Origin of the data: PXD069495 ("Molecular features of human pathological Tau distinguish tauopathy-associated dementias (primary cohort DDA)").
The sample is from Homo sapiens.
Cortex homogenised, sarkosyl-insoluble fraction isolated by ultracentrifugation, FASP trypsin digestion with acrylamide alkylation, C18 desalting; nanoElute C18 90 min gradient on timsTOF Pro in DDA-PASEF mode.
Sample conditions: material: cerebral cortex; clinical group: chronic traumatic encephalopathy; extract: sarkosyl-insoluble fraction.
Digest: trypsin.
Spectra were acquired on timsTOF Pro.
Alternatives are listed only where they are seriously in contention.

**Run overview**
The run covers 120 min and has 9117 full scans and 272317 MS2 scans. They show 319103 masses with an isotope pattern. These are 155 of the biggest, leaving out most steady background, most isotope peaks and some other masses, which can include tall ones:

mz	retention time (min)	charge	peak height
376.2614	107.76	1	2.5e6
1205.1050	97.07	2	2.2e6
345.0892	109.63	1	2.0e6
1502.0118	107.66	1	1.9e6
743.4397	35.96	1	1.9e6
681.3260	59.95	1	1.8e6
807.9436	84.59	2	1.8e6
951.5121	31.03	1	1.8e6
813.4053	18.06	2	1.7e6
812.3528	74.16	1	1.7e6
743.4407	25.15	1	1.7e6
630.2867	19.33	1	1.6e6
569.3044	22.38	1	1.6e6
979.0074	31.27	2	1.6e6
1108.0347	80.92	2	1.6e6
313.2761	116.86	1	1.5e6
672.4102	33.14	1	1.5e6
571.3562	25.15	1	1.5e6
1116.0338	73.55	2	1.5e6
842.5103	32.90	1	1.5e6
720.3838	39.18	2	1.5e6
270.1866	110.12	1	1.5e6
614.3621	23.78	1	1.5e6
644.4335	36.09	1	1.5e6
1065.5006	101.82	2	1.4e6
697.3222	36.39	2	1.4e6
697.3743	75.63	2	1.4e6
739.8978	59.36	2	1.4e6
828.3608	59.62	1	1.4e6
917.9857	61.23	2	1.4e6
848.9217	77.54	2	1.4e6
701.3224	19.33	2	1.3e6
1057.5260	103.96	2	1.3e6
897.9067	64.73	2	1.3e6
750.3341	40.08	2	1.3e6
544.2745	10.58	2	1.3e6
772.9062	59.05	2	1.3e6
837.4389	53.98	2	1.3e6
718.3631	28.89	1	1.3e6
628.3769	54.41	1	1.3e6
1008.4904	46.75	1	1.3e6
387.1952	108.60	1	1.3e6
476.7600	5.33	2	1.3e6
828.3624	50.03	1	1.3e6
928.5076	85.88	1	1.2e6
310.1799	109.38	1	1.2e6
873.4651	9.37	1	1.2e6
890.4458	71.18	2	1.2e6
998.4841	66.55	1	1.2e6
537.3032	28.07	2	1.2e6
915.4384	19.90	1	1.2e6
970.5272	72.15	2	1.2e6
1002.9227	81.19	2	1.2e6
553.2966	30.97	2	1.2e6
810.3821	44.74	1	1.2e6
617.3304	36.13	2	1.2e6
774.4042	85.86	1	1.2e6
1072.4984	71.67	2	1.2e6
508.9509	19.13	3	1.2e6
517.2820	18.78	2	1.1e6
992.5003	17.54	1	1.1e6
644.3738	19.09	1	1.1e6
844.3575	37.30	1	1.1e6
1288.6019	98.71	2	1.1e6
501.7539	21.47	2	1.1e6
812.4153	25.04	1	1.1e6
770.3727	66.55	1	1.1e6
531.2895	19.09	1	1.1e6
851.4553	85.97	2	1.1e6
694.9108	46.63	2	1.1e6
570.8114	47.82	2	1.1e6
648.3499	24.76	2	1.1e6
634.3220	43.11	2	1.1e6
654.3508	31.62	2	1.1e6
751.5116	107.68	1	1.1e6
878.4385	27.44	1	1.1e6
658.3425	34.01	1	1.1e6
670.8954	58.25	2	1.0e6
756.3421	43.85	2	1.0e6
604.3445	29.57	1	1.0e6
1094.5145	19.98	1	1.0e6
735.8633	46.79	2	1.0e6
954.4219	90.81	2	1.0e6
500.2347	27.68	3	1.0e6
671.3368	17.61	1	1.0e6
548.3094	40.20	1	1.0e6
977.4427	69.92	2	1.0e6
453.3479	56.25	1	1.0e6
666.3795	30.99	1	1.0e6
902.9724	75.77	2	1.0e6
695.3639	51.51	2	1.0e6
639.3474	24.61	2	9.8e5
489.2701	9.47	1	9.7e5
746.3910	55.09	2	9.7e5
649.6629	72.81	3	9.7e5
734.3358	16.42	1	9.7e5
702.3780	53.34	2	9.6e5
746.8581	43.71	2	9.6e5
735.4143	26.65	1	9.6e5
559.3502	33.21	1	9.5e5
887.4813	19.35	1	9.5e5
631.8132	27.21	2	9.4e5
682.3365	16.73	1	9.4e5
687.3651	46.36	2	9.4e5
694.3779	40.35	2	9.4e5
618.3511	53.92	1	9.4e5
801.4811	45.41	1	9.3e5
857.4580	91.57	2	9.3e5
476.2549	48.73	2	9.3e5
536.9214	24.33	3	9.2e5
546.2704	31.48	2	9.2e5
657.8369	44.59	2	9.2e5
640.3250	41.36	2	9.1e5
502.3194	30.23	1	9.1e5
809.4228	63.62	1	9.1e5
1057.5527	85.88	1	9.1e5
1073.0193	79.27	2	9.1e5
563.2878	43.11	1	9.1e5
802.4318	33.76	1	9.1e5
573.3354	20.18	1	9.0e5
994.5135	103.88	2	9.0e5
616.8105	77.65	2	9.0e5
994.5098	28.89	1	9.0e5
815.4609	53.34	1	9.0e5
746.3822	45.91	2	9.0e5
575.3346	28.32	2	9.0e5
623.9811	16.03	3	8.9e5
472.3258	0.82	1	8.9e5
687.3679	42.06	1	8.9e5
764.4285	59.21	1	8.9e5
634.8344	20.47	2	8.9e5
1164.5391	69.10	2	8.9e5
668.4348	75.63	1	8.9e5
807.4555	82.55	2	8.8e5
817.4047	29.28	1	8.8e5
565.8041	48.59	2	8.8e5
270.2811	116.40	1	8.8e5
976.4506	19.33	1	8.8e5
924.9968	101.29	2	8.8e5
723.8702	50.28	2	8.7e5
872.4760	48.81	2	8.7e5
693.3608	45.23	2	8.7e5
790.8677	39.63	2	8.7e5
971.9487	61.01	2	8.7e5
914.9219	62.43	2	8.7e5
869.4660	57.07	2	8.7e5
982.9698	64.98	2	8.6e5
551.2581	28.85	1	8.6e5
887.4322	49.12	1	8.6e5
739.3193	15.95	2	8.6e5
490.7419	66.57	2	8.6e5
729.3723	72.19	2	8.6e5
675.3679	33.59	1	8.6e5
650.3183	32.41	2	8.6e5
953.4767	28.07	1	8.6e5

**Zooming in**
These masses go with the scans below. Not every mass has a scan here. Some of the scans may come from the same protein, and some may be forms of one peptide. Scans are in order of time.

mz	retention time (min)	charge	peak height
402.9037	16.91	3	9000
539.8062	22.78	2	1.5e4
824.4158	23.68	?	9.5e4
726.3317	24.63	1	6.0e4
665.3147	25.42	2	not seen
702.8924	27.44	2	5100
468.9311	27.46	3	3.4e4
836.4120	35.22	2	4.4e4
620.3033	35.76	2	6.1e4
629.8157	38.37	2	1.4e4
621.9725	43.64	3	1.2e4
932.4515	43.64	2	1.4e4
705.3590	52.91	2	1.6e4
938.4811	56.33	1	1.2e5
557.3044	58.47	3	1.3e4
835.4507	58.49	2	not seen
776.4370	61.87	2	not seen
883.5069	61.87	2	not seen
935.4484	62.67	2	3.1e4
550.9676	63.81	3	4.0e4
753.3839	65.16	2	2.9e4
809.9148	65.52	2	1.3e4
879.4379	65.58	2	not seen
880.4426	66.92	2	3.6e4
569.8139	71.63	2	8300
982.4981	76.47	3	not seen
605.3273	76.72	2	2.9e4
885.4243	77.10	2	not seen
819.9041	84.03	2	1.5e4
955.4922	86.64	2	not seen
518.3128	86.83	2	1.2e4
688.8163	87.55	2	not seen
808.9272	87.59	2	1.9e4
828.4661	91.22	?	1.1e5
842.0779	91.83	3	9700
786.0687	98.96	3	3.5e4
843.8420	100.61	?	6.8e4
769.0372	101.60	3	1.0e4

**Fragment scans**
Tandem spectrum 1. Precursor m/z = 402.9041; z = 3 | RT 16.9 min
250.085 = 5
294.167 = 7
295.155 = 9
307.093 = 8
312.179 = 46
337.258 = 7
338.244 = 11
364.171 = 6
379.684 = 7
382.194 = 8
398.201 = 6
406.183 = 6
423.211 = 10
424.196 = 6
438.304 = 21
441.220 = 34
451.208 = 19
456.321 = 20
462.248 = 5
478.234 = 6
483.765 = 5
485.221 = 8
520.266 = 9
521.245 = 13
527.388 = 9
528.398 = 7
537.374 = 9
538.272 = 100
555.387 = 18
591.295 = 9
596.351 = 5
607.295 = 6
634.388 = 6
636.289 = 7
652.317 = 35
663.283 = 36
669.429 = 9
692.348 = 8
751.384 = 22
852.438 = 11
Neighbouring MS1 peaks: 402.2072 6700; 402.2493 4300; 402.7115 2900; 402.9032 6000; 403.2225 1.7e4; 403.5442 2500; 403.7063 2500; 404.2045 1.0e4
Top hit: KLLTVNPEHR
Reliability: 0.99
Labelled peaks: y2-H2O at 294.167; y2-NH3 at 295.155; y2 at 312.179; b3-H2O at 337.258; b3-NH3 at 338.244; y3-H2O at 423.211; y3-NH3 at 424.196; b4-H2O at 438.304; y3 at 441.220; b4 at 456.321; y4-H2O at 520.266; y4-NH3 at 521.245; a5 at 527.388; b5-H2O at 537.374; y4 at 538.272; b5 at 555.387; y5 at 652.317; b6 at 669.429; y6 at 751.384; y7 at 852.438

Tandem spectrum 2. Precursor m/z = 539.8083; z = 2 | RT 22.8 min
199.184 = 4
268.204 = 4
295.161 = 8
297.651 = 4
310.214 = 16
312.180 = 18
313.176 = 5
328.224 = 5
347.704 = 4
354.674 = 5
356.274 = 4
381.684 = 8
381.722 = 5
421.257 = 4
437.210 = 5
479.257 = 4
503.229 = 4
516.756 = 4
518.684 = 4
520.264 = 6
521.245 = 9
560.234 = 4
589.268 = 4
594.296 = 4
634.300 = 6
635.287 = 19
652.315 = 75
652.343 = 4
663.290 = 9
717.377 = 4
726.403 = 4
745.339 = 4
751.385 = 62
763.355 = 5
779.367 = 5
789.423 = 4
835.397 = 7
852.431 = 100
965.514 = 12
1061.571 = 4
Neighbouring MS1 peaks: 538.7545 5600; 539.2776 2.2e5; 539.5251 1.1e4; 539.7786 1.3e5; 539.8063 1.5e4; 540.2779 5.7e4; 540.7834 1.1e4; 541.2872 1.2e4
Against scan 1, this peptide measures about 128.09 Da lighter. Recurring here: that scan's y2, y5, y6 and y7. Shifted by that mass: scan 1's b4 to 328.224 (b3 here).
Top hit: LLTVNPEHR
Reliability: 0.99
Labelled peaks: a2 at 199.184; b3-H2O at 310.214; y2 at 312.180; b3 at 328.224; y4-H2O at 520.264; y4-NH3 at 521.245; y5-H2O at 634.300; y5-NH3 at 635.287; y5 at 652.315; y6 at 751.385; y7-NH3 at 835.397; y7 at 852.431; y8 at 965.514

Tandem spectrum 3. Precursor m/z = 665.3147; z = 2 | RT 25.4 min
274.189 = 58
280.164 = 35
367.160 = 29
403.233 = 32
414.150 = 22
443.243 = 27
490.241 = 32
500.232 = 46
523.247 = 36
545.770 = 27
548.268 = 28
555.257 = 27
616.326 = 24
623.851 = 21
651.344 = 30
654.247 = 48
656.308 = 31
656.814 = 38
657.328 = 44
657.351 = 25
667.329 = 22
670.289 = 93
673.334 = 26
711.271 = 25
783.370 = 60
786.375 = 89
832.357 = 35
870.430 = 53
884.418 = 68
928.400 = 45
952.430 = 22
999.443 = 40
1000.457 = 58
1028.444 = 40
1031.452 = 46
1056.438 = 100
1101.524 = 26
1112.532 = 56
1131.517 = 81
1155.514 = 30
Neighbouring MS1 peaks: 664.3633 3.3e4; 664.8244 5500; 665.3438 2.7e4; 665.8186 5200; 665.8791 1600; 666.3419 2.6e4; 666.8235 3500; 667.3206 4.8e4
Top hit: (pyro)-QQC(pam)IERDEVR
Reliability: 0.99
Labelled peaks: y2 at 274.189; y3 at 403.233; b3 at 414.150; y8++ at 545.770; parent-H2O++ at 656.308; parent-NH3++ at 656.814; y5-NH3 at 657.328; y6-NH3 at 786.375; b8 at 1056.438; b9 at 1155.514

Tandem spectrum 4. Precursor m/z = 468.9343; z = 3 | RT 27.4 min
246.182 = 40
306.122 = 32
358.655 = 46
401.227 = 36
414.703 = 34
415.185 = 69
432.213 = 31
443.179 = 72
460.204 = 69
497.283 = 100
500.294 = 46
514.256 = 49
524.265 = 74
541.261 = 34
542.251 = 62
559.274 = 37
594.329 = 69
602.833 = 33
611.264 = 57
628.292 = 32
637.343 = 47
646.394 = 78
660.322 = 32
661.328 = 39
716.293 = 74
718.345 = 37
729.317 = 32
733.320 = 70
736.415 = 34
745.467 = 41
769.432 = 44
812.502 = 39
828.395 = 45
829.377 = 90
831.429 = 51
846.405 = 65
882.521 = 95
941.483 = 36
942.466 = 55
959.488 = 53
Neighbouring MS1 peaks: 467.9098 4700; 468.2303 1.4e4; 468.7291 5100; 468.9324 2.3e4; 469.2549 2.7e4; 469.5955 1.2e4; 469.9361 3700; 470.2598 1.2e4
Top hit: SIQGHHVC(pam)LLVK
Reliability: 0.90
Labelled peaks: y2 at 246.182; y10-NH3++ at 594.329; y10++ at 602.833; y5 at 646.394; b6 at 660.322; y6 at 745.467; y7 at 882.521

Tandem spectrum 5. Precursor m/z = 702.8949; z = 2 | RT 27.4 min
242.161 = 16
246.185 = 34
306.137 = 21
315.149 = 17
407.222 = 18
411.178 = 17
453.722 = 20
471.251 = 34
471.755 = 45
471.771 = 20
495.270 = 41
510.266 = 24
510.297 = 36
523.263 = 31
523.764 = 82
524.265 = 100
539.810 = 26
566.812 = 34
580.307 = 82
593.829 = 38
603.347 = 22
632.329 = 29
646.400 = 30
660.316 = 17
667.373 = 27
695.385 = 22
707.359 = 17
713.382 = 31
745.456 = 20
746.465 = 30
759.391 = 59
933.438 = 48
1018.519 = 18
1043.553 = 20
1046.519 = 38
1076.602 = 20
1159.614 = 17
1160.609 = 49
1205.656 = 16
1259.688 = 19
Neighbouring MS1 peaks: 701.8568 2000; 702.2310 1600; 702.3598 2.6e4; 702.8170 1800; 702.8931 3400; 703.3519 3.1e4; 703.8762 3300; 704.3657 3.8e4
The same neutral mass as scan 4, in a different charge state and at about the same time. The peaks in common include scan 4's b6, y2, y5 and y6.
Top hit: SIQGHHVC(pam)LLVK
Reliability: 0.99
Labelled peaks: y2 at 246.185; a5 at 495.270; y8++ at 510.297; b5 at 523.263; b9++ at 523.764; int(HVC(pam)L) at 524.265; b10++ at 580.307; a6 at 632.329; y5 at 646.400; b6 at 660.316; y6 at 745.456; b7 at 759.391; b8 at 933.438; b9 at 1046.519; y9 at 1076.602; b10 at 1159.614

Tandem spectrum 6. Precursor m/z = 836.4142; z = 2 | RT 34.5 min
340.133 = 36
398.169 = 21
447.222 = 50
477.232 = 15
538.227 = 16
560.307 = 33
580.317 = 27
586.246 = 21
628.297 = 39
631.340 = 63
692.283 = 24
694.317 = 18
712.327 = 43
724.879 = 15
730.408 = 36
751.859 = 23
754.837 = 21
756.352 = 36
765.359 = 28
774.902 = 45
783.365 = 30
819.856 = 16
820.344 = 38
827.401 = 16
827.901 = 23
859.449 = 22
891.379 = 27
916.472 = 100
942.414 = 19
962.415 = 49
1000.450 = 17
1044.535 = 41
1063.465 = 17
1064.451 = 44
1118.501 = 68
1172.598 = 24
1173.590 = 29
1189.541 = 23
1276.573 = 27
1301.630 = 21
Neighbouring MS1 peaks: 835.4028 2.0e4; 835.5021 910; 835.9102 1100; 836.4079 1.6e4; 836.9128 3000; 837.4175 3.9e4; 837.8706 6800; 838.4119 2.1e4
Top hit: no confident match

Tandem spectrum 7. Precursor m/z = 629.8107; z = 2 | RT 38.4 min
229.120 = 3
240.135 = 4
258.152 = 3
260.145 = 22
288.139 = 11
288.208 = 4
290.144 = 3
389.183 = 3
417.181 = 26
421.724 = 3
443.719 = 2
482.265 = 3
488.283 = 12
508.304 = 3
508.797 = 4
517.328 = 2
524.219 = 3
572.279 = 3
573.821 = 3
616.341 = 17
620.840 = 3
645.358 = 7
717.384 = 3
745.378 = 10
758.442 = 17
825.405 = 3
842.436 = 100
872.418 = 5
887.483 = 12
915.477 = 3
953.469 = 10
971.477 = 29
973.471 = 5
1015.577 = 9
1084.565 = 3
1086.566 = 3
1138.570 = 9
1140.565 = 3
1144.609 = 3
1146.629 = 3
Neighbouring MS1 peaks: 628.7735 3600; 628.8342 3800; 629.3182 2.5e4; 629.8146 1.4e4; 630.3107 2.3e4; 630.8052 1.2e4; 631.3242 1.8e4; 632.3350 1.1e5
Top hit: C(pam)LEPEGAAELR
Reliability: 0.99
Labelled peaks: a2 at 260.145; b2 at 288.139; a3 at 389.183; b3 at 417.181; y8++ at 421.724; y4 at 488.283; y6 at 616.341; y7 at 745.378; y8-NH3 at 825.405; y8 at 842.436; y9-H2O at 953.469; y9 at 971.477; y10 at 1084.565

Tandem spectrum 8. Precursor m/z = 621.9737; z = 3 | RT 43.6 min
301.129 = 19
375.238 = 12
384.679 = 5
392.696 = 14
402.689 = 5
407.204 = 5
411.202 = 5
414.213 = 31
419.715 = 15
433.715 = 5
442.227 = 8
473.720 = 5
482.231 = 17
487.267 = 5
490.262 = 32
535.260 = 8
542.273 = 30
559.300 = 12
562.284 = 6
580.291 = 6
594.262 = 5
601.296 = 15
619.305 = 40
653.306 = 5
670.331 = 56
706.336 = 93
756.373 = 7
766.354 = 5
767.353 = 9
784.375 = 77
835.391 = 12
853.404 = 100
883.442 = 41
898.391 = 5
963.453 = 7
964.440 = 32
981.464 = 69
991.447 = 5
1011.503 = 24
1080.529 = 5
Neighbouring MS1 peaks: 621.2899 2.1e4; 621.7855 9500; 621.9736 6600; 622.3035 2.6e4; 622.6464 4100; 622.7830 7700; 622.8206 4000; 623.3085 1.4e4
Top hit: YHLQQNVQFSEDTVR
Reliability: 0.99
Labelled peaks: b2 at 301.129; y3 at 375.238; b3 at 414.213; b7-NH3++ at 433.715; b7++ at 442.227; y8-H2O++ at 482.231; y4 at 490.262; b4 at 542.273; y5-H2O at 601.296; y5 at 619.305; b5-NH3 at 653.306; b5 at 670.331; y6 at 706.336; b6-NH3 at 767.353; b6 at 784.375; y7-H2O at 835.391; y7 at 853.404; b7 at 883.442; y8-H2O at 963.453; y8-NH3 at 964.440; y8 at 981.464; b8 at 1011.503; y9 at 1080.529

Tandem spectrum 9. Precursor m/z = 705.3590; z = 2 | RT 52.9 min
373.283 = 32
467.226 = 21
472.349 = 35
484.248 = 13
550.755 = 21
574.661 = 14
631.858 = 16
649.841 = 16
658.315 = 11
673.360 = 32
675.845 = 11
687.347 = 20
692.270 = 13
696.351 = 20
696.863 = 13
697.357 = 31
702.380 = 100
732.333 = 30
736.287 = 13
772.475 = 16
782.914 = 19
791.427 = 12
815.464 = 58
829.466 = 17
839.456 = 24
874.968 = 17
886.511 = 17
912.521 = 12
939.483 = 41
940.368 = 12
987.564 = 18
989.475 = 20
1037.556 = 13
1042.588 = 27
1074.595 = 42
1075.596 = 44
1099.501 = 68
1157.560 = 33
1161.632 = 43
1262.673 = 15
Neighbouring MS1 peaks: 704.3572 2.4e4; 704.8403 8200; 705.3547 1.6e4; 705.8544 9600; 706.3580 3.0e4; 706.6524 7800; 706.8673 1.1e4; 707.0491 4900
Top hit: M(ox)TSSTNNWVLIK
Reliability: 0.99
Labelled peaks: y3 at 373.283; y4 at 472.349; parent-CH4SO++ at 673.360; parent-H2O++ at 696.351; y6 at 772.475; y7 at 886.511; y8 at 987.564; y9 at 1074.595; y9 M+1 at 1075.596; y10 at 1161.632; y11 at 1262.673

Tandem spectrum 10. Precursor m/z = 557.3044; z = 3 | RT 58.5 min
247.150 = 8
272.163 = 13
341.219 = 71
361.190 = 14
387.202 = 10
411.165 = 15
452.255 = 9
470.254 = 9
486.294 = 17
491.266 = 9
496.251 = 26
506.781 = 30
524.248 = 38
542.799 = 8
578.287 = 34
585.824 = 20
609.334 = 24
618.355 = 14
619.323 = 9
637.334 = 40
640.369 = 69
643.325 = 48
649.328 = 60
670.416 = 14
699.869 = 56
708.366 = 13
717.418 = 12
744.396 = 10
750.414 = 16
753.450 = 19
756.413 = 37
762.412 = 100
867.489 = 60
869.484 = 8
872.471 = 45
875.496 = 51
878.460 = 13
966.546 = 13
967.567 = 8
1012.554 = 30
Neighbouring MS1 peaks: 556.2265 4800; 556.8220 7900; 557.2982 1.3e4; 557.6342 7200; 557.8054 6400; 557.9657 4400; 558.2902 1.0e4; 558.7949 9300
Top hit: SALLDSAHLLASSTQR
Reliability: 0.99
Labelled peaks: b3 at 272.163; y3-NH3 at 387.202; int(DSAH) at 411.165; y4 at 491.266; y9++ at 506.781; y5 at 578.287; y11++ at 585.824; y12++ at 643.325; y6 at 649.328; y13++ at 699.869; y7-H2O at 744.396; y14++ at 756.413; y7 at 762.412; y8 at 875.496; y9 at 1012.554

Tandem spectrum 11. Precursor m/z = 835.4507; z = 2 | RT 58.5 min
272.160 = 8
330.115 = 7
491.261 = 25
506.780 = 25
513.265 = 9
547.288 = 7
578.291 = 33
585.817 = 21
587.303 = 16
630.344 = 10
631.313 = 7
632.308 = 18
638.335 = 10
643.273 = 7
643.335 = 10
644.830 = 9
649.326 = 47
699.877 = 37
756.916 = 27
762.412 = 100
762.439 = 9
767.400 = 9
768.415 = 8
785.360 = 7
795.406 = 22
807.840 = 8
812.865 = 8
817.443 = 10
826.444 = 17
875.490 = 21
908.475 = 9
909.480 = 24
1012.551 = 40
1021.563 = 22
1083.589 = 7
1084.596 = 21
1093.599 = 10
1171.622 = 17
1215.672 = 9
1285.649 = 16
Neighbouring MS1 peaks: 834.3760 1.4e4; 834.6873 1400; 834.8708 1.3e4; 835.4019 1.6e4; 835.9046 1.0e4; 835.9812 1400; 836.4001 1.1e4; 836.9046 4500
The same neutral mass as scan 10, at another charge and at about the same time. The peaks in common include scan 10's y6, y7, y8, y9, y9++, y11++, y12++ and y13++.
Top hit: SALLDSAHLLASSTQR
Reliability: 0.99
Labelled peaks: b3 at 272.160; y4 at 491.261; y9++ at 506.780; y5 at 578.291; y11++ at 585.817; b6 at 587.303; y6-H2O at 631.313; y6-NH3 at 632.308; y12++ at 643.335; y6 at 649.326; y13++ at 699.877; y7 at 762.412; a8 at 767.400; b8 at 795.406; parent-H2O++ at 826.444; y8 at 875.490; b9 at 908.475; y9 at 1012.551; b10 at 1021.563; y10 at 1083.589; y12 at 1285.649

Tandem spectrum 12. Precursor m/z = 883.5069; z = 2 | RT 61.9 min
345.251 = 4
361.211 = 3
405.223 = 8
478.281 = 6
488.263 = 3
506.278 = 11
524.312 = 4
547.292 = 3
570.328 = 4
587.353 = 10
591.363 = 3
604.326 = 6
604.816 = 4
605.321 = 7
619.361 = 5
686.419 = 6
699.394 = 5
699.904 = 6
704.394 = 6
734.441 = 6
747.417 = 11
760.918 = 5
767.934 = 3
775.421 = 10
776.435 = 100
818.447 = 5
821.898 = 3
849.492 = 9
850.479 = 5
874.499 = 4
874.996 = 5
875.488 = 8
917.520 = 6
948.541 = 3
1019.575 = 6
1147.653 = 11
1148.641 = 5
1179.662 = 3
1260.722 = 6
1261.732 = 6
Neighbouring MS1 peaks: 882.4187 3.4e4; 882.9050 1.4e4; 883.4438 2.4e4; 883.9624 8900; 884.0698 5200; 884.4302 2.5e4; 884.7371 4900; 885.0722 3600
Top hit: TLPGHIQAVYVQNVVK
Reliability: 0.99
Labelled peaks: y3 at 345.251; int(LPGH) at 405.223; a5 at 478.281; b5-H2O at 488.263; b5 at 506.278; y5-NH3 at 570.328; y5 at 587.353; a6 at 591.363; b6 at 619.361; y6 at 686.419; y12++ at 699.394; b7 at 747.417; b14++ at 760.918; y14-NH3++ at 767.934; y14++ at 776.435; b8 at 818.447; y7 at 849.492; parent-H2O++ at 874.499; parent-NH3++ at 874.996; b9 at 917.520; y8 at 948.541; y9 at 1019.575; y10 at 1147.653; b11 at 1179.662; y11 at 1260.722; y11 M+1 at 1261.732

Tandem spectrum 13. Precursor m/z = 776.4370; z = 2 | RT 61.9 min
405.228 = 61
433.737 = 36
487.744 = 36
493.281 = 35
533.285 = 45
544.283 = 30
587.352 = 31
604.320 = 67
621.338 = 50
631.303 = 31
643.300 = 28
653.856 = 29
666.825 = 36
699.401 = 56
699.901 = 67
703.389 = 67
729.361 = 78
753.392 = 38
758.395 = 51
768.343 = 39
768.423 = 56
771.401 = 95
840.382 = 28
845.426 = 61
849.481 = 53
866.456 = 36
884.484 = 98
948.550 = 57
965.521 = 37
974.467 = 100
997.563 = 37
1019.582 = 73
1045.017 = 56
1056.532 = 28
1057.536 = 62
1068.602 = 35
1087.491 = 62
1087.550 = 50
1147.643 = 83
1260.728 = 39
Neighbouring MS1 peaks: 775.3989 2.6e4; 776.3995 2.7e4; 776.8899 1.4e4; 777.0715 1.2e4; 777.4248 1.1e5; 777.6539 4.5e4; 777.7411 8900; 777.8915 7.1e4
Relative to scan 12, this peptide measures about 214.14 Da lighter. Shared peaks include that scan's y5, y7, y8, y9, y10, y11 and y12++. Moved by the same mass: that scan's b6 to 405.228 (b4 here), b7 to 533.285 (b5 here), b8 to 604.320 (b6 here), b9 to 703.389 (b7 here), b11 to 965.521 (b9 here).
Top hit: PGHIQAVYVQNVVK
Reliability: 0.99
Labelled peaks: b4 at 405.228; b8++ at 433.737; b5 at 533.285; y5 at 587.352; b6 at 604.320; b12++ at 653.856; y12++ at 699.401; y12++ M+1 at 699.901; b7 at 703.389; y7 at 849.481; b8 at 866.456; y8 at 948.550; b9 at 965.521; y9 at 1019.582; y10 at 1147.643; y11 at 1260.728

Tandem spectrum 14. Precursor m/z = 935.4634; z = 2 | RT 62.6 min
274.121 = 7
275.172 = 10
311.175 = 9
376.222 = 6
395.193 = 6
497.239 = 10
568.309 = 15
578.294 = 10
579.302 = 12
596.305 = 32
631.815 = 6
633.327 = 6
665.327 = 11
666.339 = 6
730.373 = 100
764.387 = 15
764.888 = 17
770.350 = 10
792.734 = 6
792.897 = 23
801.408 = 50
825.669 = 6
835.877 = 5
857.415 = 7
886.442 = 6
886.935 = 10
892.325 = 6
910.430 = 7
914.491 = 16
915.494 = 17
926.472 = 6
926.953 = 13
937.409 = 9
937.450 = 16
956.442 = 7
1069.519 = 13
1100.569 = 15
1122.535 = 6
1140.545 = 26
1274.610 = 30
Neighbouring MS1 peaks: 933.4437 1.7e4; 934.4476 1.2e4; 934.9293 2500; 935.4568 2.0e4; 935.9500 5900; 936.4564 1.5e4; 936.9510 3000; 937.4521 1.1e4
Top hit: VGEGPGVC(pam)WLAPEQTAGK
Reliability: 0.99
Labelled peaks: int(VC(pam)) at 274.121; y3 at 275.172; int(GPGV) at 311.175; y4 at 376.222; b6 at 497.239; a7 at 568.309; b7-H2O at 578.294; b7 at 596.305; y6 at 633.327; y7 at 730.373; y14++ at 764.387; y14++ M+1 at 764.888; b8 at 770.350; y15++ at 792.897; y8 at 801.408; y16++ at 857.415; y9 at 914.491; y9 M+1 at 915.494; parent-H2O++ at 926.472; parent-NH3++ at 926.953; b9 at 956.442; b10 at 1069.519; y10 at 1100.569; b11-H2O at 1122.535; b11 at 1140.545; y11 at 1274.610

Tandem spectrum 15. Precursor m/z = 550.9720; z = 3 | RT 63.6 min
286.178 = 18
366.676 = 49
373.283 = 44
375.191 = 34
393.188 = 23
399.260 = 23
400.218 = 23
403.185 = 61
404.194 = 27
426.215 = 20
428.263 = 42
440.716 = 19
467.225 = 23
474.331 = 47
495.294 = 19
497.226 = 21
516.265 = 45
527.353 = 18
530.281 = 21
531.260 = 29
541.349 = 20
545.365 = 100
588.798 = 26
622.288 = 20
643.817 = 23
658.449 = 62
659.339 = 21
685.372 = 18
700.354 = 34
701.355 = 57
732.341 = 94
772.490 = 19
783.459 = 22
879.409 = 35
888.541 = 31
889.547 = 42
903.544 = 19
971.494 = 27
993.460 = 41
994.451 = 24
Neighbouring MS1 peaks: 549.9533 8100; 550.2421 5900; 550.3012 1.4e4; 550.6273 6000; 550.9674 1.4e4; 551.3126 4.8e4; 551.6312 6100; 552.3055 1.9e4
Top hit: GHAHLTDFNIATIIK
Reliability: 0.99
Labelled peaks: int(IAT) at 286.178; b7++ at 366.676; y3 at 373.283; a4 at 375.191; int(IATI) at 399.260; int(NIAT) at 400.218; b4 at 403.185; int(HLTD) at 467.225; y4 at 474.331; b9++ at 497.226; b5 at 516.265; y5-H2O at 527.353; y5 at 545.365; y6 at 658.449; b7 at 732.341; y7 at 772.490; b8 at 879.409; b9 at 993.460

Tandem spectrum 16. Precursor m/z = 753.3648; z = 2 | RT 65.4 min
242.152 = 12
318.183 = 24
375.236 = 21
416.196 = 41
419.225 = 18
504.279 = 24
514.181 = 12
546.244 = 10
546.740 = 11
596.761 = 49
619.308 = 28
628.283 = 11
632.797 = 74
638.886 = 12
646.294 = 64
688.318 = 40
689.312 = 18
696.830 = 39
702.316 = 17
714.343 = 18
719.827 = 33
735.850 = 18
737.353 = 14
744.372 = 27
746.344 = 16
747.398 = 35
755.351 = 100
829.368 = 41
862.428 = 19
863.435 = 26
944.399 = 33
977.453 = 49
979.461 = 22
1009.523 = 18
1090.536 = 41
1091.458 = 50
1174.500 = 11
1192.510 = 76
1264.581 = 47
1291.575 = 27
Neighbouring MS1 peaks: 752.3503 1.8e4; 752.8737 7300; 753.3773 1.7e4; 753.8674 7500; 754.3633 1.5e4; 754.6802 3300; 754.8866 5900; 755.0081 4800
Top hit: LQC(pam)LDDKDESIR
Reliability: 0.99
Labelled peaks: b2 at 242.152; y3 at 375.236; b3 at 416.196; y4 at 504.279; y5 at 619.308; y10++ at 632.797; y11-NH3++ at 688.318; y11++ at 696.830; parent-H2O++ at 744.372; y6 at 747.398; y7 at 862.428; y8 at 977.453; y9 at 1090.536; y10 at 1264.581

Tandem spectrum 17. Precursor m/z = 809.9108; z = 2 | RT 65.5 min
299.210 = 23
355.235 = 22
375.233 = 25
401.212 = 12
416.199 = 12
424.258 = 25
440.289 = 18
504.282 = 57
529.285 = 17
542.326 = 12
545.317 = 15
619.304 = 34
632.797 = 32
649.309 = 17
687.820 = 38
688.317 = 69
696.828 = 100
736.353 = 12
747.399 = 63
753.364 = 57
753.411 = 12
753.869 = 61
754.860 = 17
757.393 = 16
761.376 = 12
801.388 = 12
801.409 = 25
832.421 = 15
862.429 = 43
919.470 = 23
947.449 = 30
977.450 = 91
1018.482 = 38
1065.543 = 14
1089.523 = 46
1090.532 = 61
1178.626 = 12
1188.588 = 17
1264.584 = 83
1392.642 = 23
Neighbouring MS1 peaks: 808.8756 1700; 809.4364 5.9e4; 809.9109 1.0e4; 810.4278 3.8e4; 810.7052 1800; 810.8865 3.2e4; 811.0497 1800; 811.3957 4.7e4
Compared with scan 16, this peptide measures about 113.09 Da heavier. Recurring here: that scan's y5, y6, y7, y8, y9, y10, y10++ and y11++. Moved by the same mass: that scan's b2 to 355.235 (b3 here), b3 to 529.285 (b4 here).
Top hit: ILQC(pam)LDDKDESIR
Reliability: 0.99
Labelled peaks: b3 at 355.235; y3 at 375.233; int(LQC(pam)) at 416.199; y4 at 504.282; b4 at 529.285; y5 at 619.304; y10++ at 632.797; y11-H2O++ at 687.820; y11-NH3++ at 688.317; y11++ at 696.828; y6 at 747.399; y12++ at 753.364; y12++ M+1 at 753.869; b6 at 757.393; parent-NH3++ at 801.388; y7 at 862.429; y8 at 977.450; y9 at 1090.532; y10 at 1264.584; y11 at 1392.642

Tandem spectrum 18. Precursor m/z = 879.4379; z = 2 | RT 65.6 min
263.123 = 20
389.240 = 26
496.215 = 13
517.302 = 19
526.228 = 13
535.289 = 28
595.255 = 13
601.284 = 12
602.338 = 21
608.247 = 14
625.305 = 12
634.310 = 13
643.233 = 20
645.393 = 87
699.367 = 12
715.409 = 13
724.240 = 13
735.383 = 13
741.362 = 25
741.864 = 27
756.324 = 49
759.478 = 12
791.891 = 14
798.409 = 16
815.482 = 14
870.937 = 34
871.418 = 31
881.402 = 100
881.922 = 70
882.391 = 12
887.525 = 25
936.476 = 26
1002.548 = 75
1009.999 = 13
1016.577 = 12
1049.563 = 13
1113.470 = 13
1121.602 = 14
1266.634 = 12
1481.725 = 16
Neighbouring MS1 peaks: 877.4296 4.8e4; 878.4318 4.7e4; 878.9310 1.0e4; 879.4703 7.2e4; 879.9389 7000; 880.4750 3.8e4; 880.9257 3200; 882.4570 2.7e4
Top hit: YISQC(triox)IDEIKQELK
Reliability: 0.85
Competing matches: something unlisted - 0.15
Labelled peaks: y3 at 389.240; y4 at 517.302; y10-NH3++ at 625.305; b5 at 643.233; y5 at 645.393; y12++ at 741.362; y12++ M+1 at 741.864; b6 at 756.324; parent-NH3++ at 870.937; y7 at 887.525; y8 at 1002.548; b9 at 1113.470; y10 at 1266.634; y12 at 1481.725

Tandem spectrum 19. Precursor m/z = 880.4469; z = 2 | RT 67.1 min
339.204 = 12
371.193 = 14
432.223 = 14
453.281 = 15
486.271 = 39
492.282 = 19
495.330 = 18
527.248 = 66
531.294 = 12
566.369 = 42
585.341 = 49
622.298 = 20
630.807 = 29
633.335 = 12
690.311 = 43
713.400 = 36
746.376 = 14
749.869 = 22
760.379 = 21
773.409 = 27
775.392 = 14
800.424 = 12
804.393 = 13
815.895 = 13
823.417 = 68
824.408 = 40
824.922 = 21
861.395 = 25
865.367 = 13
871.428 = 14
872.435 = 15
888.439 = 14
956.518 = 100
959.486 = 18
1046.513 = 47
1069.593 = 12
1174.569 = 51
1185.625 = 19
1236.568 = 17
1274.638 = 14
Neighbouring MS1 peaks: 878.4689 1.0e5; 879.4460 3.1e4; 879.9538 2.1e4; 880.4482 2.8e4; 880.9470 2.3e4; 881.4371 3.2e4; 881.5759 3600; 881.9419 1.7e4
Top hit: LPQFVQSADLEVQER selected as M+1
Reliability: 0.90
Labelled peaks: b3 at 339.204; y3 at 432.223; b4 at 486.271; y4 at 531.294; b5 at 585.341; b6 at 713.400; y6 at 773.409; b7 at 800.424; y14++ at 823.417; parent-NH3++ at 871.428; y7 at 888.439; y8 at 959.486; y9 at 1046.513; y10 at 1174.569

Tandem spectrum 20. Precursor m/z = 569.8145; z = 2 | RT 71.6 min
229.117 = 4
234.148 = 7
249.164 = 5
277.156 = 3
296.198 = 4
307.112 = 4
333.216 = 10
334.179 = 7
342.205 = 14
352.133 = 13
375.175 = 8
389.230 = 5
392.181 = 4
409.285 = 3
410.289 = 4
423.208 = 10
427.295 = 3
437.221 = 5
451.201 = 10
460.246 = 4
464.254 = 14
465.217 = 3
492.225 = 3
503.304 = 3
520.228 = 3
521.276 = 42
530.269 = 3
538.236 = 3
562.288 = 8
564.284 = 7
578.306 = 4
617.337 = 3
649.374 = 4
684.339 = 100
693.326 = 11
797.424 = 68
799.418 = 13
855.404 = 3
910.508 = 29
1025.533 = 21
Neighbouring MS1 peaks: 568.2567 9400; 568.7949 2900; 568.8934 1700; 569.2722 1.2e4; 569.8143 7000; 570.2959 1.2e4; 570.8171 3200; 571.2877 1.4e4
Top hit: LDLLYGMVSK
Reliability: 0.99
Labelled peaks: b2 at 229.117; y2 at 234.148; int(LY) at 277.156; y3 at 333.216; int(LYG) at 334.179; b3 at 342.205; int(YGM) at 352.133; int(YGMV) at 451.201; y4 at 464.254; int(LYGM) at 465.217; y5 at 521.276; y6 at 684.339; y7 at 797.424; y8 at 910.508; y9 at 1025.533

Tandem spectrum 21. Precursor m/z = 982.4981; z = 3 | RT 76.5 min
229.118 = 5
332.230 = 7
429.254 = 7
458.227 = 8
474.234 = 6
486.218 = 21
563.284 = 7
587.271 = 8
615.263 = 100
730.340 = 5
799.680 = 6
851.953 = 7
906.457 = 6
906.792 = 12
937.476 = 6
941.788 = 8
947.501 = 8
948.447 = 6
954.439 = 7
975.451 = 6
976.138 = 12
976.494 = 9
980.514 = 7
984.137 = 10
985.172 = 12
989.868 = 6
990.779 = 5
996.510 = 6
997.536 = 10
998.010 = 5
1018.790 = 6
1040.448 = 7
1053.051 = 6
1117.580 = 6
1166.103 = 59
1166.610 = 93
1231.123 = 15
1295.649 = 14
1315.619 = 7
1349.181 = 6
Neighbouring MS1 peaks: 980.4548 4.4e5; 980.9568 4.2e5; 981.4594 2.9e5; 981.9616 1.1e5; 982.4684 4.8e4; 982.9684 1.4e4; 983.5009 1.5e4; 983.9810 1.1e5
Top hit: VEEQEPELTSTPN(deam)FVVEVIKNDDGKK
Reliability: 0.40
Competing matches: VEEQEPELTSTPNFVVEVIKN(deam)DDGKK - 0.40; something unlisted - 0.20
These differ only in where the modification sits.
Labelled peaks under the best match: b2 at 229.118; y3 at 332.230; b4 at 486.218; b5 at 615.263; y15++ at 851.953; y24+++ at 906.457; y24+++ M+1 at 906.792; y17-NH3++ at 937.476; b8 at 954.439; parent-H2O+++ at 976.494; y18++ at 996.510; y19++ at 1053.051; y20++ at 1117.580; y21++ at 1166.103; y21++ M+1 at 1166.610

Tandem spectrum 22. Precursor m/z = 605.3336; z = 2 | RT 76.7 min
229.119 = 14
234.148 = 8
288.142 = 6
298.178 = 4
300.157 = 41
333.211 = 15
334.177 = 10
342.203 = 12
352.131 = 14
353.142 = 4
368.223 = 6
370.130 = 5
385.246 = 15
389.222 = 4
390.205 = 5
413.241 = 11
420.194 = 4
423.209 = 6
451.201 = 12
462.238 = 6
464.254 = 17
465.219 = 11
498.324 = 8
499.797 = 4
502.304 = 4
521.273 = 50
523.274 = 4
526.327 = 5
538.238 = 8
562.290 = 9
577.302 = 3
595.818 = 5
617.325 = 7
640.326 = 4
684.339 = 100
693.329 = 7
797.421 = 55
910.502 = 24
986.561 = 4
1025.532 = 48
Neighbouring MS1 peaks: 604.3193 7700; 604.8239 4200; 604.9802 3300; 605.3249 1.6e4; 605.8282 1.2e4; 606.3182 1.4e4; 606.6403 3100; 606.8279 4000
Relative to scan 20, the neutral mass is about 71.04 Da heavier. Shared peaks include that scan's y2, y3, y4, y5, y6, y7, y8 and y9. Moved by the same mass: scan 20's b2 to 300.157 (b3 here), b3 to 413.241 (b4 here).
Top hit: ALDLLYGMVSK
Reliability: 0.99
Labelled peaks: int(LD) at 229.119; y2 at 234.148; b3 at 300.157; y3 at 333.211; int(LYG) at 334.177; int(LDL) at 342.203; int(YGM) at 352.131; a4 at 385.246; y7-H2O++ at 390.205; b4 at 413.241; int(YGMV) at 451.201; y4 at 464.254; int(LYGM) at 465.219; y5 at 521.273; b5 at 526.327; y6 at 684.339; y7 at 797.421; y8 at 910.502; y9 at 1025.532

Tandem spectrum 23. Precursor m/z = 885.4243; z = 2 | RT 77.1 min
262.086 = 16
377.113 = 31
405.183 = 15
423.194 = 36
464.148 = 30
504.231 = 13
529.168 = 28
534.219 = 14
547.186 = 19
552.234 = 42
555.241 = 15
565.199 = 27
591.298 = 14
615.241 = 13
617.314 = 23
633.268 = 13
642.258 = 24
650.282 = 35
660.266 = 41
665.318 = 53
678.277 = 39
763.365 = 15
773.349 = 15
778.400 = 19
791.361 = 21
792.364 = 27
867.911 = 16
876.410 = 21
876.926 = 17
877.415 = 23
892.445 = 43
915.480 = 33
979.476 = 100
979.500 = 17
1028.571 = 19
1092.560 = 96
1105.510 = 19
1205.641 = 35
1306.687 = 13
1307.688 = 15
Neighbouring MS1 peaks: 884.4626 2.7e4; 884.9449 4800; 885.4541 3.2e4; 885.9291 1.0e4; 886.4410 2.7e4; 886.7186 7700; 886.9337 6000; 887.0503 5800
Top hit: C(pam)SDSTLLSNLLEEM(ox)K
Reliability: 0.99
Labelled peaks: b2 at 262.086; b3 at 377.113; y3-H2O at 405.183; y3 at 423.194; b4 at 464.148; y4-H2O at 534.219; b5-H2O at 547.186; y4 at 552.234; b5 at 565.199; a6 at 650.282; b6-H2O at 660.266; y5 at 665.318; b6 at 678.277; a7 at 763.365; b7-H2O at 773.349; y6 at 778.400; b7 at 791.361; parent-H2O++ at 876.410; y7 at 892.445; y8-CH4SO at 915.480; y8 at 979.476; y9 at 1092.560; b10 at 1105.510; y10 at 1205.641; y11 at 1306.687; y11 M+1 at 1307.688

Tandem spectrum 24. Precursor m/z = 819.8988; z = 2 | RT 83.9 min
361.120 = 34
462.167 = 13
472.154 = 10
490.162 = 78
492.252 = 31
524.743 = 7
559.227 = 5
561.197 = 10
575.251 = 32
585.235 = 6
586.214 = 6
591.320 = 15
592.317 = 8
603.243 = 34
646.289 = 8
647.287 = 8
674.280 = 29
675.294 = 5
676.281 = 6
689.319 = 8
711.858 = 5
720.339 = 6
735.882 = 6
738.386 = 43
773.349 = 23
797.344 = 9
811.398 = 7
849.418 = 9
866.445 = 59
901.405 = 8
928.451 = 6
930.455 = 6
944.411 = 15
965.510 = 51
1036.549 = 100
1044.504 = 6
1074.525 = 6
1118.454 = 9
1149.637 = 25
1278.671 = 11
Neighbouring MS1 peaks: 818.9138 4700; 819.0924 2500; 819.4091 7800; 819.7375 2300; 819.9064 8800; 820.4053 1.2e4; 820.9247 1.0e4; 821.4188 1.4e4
Top hit: C(pam)GEEIAVQFVDMVK
Reliability: 0.99
Labelled peaks: b3 at 361.120; a4 at 462.167; b4-H2O at 472.154; b4 at 490.162; y4 at 492.252; a5 at 575.251; b5-H2O at 585.235; y5 at 591.320; b5 at 603.243; a6 at 646.289; b6 at 674.280; y6 at 738.386; b7 at 773.349; parent-NH3++ at 811.398; y7-NH3 at 849.418; y7 at 866.445; b8 at 901.405; y8 at 965.510; y9 at 1036.549; y10 at 1149.637; y11 at 1278.671

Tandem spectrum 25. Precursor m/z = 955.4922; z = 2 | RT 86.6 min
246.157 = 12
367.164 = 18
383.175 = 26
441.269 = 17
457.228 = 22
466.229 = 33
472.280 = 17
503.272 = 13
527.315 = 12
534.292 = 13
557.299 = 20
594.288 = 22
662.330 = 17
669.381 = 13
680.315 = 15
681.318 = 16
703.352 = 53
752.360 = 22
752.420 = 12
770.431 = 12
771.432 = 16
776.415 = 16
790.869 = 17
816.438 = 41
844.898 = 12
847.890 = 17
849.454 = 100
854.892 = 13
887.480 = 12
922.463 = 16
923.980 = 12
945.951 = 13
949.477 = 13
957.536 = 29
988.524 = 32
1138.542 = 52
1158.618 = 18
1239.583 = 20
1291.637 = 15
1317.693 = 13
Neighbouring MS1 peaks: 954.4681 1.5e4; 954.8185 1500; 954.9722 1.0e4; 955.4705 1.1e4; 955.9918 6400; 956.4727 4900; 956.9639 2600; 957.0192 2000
Top hit: PDPGVQSAAVNVIC(pam)ELAR
Reliability: 0.99
Labelled peaks: y2 at 246.157; b4 at 367.164; b5 at 466.229; b6 at 594.288; y5 at 662.330; b7 at 681.318; b8 at 752.360; y16++ at 849.454; b10 at 922.463; y8 at 988.524

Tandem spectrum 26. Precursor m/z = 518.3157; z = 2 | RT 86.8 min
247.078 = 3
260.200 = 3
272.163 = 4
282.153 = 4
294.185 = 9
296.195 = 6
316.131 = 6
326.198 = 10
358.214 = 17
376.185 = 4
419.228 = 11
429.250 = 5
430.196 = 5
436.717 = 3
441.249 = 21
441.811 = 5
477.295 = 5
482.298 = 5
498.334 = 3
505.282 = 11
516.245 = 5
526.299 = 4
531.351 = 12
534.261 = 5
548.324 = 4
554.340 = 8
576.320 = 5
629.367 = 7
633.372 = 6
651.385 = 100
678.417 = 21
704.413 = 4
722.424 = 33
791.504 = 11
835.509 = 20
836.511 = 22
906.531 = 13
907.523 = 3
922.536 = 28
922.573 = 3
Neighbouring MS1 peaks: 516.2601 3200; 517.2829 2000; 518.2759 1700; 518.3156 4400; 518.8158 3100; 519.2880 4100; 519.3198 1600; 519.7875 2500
Top hit: LSLAPLFFK
Reliability: 0.99
Labelled peaks: int(SLA) at 272.163; y2 at 294.185; b3-H2O at 296.195; y5++ at 326.198; int(PLF) at 358.214; int(APLF) at 429.250; y3 at 441.249; b5 at 482.298; int(PLFF) at 505.282; y4 at 554.340; y5 at 651.385; y6 at 722.424; y7 at 835.509; y8 at 922.536

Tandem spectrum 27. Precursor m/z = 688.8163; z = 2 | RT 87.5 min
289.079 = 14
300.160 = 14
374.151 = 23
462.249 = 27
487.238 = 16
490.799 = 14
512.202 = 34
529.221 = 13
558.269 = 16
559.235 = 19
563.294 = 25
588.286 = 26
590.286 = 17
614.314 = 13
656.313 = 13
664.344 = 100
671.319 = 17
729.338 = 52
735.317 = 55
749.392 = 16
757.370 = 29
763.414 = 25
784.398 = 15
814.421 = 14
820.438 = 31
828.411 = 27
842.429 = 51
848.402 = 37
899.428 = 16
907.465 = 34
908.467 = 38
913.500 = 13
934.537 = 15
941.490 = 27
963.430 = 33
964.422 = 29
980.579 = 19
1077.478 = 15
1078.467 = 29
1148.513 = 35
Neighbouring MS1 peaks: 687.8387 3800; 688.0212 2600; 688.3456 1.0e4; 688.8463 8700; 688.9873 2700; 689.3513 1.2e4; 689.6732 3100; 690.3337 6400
Top hit: DLANDIM(ox)TLMSH
Reliability: 0.99
Labelled peaks: b3 at 300.160; y3 at 374.151; y4 at 487.238; b5-NH3 at 512.202; b5 at 529.221; y5 at 588.286; y6-CH4SO at 671.319; y6 at 735.317; y7 at 848.402; y8-CH4SO at 899.428; y8 at 963.430; y9 at 1077.478; y10 at 1148.513

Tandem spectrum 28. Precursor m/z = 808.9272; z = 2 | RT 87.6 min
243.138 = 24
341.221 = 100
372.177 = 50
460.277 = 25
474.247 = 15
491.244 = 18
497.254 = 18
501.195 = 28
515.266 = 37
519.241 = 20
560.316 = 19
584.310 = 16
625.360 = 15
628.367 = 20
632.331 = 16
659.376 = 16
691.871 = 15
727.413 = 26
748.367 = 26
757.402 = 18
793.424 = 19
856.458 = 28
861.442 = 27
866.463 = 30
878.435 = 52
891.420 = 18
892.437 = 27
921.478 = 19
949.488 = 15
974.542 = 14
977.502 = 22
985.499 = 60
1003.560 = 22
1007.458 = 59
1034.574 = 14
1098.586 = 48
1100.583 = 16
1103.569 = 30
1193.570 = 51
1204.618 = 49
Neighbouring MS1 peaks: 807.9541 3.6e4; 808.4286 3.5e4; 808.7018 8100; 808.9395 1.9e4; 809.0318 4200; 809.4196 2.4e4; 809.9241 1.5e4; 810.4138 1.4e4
Top hit: IEEFLEEVLC(pam)PPK
Reliability: 0.90
Labelled peaks: b2 at 243.138; y3 at 341.221; b3 at 372.177; y4-H2O at 497.254; y4 at 515.266; b4 at 519.241; b5 at 632.331; y6 at 727.413; y7 at 856.458; y8 at 985.499; y9 at 1098.586

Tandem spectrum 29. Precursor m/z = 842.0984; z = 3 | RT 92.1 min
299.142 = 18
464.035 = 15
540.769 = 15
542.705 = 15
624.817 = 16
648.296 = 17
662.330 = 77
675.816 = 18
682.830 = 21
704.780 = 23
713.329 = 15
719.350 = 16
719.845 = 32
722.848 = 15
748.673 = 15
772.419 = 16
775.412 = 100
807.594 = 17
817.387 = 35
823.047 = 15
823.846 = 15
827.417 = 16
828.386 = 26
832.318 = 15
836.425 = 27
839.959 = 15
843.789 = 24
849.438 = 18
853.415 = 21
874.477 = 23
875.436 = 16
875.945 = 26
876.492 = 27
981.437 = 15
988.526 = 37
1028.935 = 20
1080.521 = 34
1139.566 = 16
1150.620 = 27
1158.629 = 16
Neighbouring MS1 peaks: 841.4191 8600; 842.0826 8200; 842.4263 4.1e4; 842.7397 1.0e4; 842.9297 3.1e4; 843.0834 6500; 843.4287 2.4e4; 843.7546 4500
Compared with scan 25, this peptide measures about 614.30 Da heavier. The peaks in common include that scan's y5, y8 and y16++. Moved by the same mass: that scan's b5 to 1080.521 (b10 here).
Top hit: EKLEDPDPGVQSAAVNVIC(pam)ELAR
Reliability: 0.90
Labelled peaks: b5-H2O++ at 299.142; b10++ at 540.769; y5 at 662.330; b14++ at 719.350; y14++ at 772.419; y6 at 775.412; b16-NH3++ at 817.387; parent-NH3+++ at 836.425; y16++ at 849.438; y7 at 874.477; b17++ at 875.436; b17++ M+1 at 875.945; b9 at 981.437; y8 at 988.526; b10 at 1080.521; y10 at 1158.629

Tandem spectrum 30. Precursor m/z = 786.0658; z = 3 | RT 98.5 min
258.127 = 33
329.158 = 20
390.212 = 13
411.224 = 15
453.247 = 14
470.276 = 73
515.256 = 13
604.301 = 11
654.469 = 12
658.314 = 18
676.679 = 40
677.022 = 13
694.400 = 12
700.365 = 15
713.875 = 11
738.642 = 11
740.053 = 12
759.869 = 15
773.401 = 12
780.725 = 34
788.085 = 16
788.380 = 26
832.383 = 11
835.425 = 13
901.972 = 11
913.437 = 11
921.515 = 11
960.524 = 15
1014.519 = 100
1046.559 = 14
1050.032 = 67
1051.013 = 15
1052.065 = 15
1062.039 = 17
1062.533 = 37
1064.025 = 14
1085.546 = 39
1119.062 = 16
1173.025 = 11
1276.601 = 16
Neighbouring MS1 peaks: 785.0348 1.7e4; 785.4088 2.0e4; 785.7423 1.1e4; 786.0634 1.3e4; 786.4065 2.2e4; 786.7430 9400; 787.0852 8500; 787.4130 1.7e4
Top hit: WAAPELLGELHGTFMVVDQSR
Reliability: 0.90
Labelled peaks: b2 at 258.127; b3 at 329.158; y3 at 390.212; int(APEL) at 411.224; y5 at 604.301; y18+++ at 676.679; y13++ at 759.869; y14++ at 788.380; y18++ at 1014.519; y19++ at 1050.032; y20++ at 1085.546; y11 at 1276.601

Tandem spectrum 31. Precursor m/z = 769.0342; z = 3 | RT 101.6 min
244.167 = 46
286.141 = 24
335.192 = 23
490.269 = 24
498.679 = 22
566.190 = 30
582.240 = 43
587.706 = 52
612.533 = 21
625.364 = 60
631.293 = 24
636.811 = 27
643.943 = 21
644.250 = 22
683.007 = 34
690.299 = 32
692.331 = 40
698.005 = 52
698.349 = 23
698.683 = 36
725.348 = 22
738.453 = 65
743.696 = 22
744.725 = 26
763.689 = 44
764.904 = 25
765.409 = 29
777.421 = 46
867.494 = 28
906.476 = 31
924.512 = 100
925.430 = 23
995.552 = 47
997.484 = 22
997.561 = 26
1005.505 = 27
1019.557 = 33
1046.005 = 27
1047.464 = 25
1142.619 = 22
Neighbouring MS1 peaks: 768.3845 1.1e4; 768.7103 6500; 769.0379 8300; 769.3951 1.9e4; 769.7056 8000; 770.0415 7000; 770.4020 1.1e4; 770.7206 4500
Top hit: DVPVAEEVSALFAGELNPVAPK + an iron(III) ion in place of three protons (+52.911 Da) (site open)
Reliability: 0.40
Competing matches: something unlisted - 0.60
Labelled peaks: y2 at 244.167; y6 at 625.364; y7 at 738.453; y8 at 867.494; y9 at 924.512; y10 at 995.552; y19++ at 997.484; y20++ at 1046.005; y11 at 1142.619

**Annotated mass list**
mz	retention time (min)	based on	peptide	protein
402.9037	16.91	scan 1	KLLTVNPEHR	STK32C
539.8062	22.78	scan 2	LLTVNPEHR	STK32C
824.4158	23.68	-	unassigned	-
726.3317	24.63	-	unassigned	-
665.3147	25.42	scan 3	(pyro)-QQC(pam)IERDEVR	STK32C
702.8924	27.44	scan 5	SIQGHHVC(pam)LLVK	AP3D1
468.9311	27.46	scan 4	SIQGHHVC(pam)LLVK	AP3D1
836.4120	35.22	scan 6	unassigned	-
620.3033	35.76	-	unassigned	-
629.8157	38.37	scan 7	C(pam)LEPEGAAELR	RNPEP
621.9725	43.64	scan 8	YHLQQNVQFSEDTVR	STK32C
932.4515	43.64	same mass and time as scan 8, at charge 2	YHLQQNVQFSEDTVR	STK32C
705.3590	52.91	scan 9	M(ox)TSSTNNWVLIK	AP3D1
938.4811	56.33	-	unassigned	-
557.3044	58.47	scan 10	SALLDSAHLLASSTQR	AP3D1
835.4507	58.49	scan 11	SALLDSAHLLASSTQR	AP3D1
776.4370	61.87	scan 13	PGHIQAVYVQNVVK	AP3D1
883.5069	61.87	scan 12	TLPGHIQAVYVQNVVK	AP3D1
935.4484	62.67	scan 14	VGEGPGVC(pam)WLAPEQTAGK	RNPEP
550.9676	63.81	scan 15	GHAHLTDFNIATIIK	STK32C
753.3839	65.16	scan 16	LQC(pam)LDDKDESIR	AP3D1
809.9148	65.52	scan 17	ILQC(pam)LDDKDESIR	AP3D1
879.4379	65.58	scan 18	YISQC(triox)IDEIKQELK	AP3D1
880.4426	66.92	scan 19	LPQFVQSADLEVQER selected as M+1	AP3D1
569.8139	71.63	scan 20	LDLLYGMVSK	AP3D1
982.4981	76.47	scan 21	VEEQEPELTSTPN(deam)FVVEVIKNDDGKK (only a guess)	C1QBP, if the peptide is right
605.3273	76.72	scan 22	ALDLLYGMVSK	AP3D1
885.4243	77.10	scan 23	C(pam)SDSTLLSNLLEEM(ox)K	AP3D1
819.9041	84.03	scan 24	C(pam)GEEIAVQFVDMVK	PHGDH
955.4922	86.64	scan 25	PDPGVQSAAVNVIC(pam)ELAR	AP3D1
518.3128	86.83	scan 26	LSLAPLFFK	AP3D1
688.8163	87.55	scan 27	DLANDIM(ox)TLMSH	AP3D1
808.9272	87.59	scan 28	IEEFLEEVLC(pam)PPK	CLIC4
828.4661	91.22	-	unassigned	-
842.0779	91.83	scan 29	EKLEDPDPGVQSAAVNVIC(pam)ELAR	AP3D1
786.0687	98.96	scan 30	WAAPELLGELHGTFMVVDQSR	LMTK3
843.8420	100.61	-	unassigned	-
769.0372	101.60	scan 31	DVPVAEEVSALFAGELNPVAPK and an iron(III) ion in place of three protons (+52.911 Da), position not fixed by the fragments (only a guess)	AP3D1, if the peptide is right

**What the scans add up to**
- Scans 1, 2, 3, 8 and 15: 5 peptides of Serine/threonine-protein kinase 32C (STK32C, Q86UX6). These scans cover residues 127-136, 180-194, 228-242 and 331-340 of its 486 residues.
- Scans 4, 5, 9, 10, 11, 12, 13, 16, 17, 18, 19, 20, 22, 23, 25, 26, 27 and 29: 16 peptides of AP-3 complex subunit delta-1 (AP3D1, O14617). These scans cover residues 35-48, 146-157, 190-212, 219-227, 229-240, 345-357, 360-370, 460-475, 513-528, 557-571, 1110-1121 and 1133-1147 of its 1153 residues. Scan 31 may belong here too.
- Scans 7 and 14: 2 peptides of Aminopeptidase B (RNPEP, Q9H4A4). These scans cover residues 69-79 and 144-161 of its 650 residues.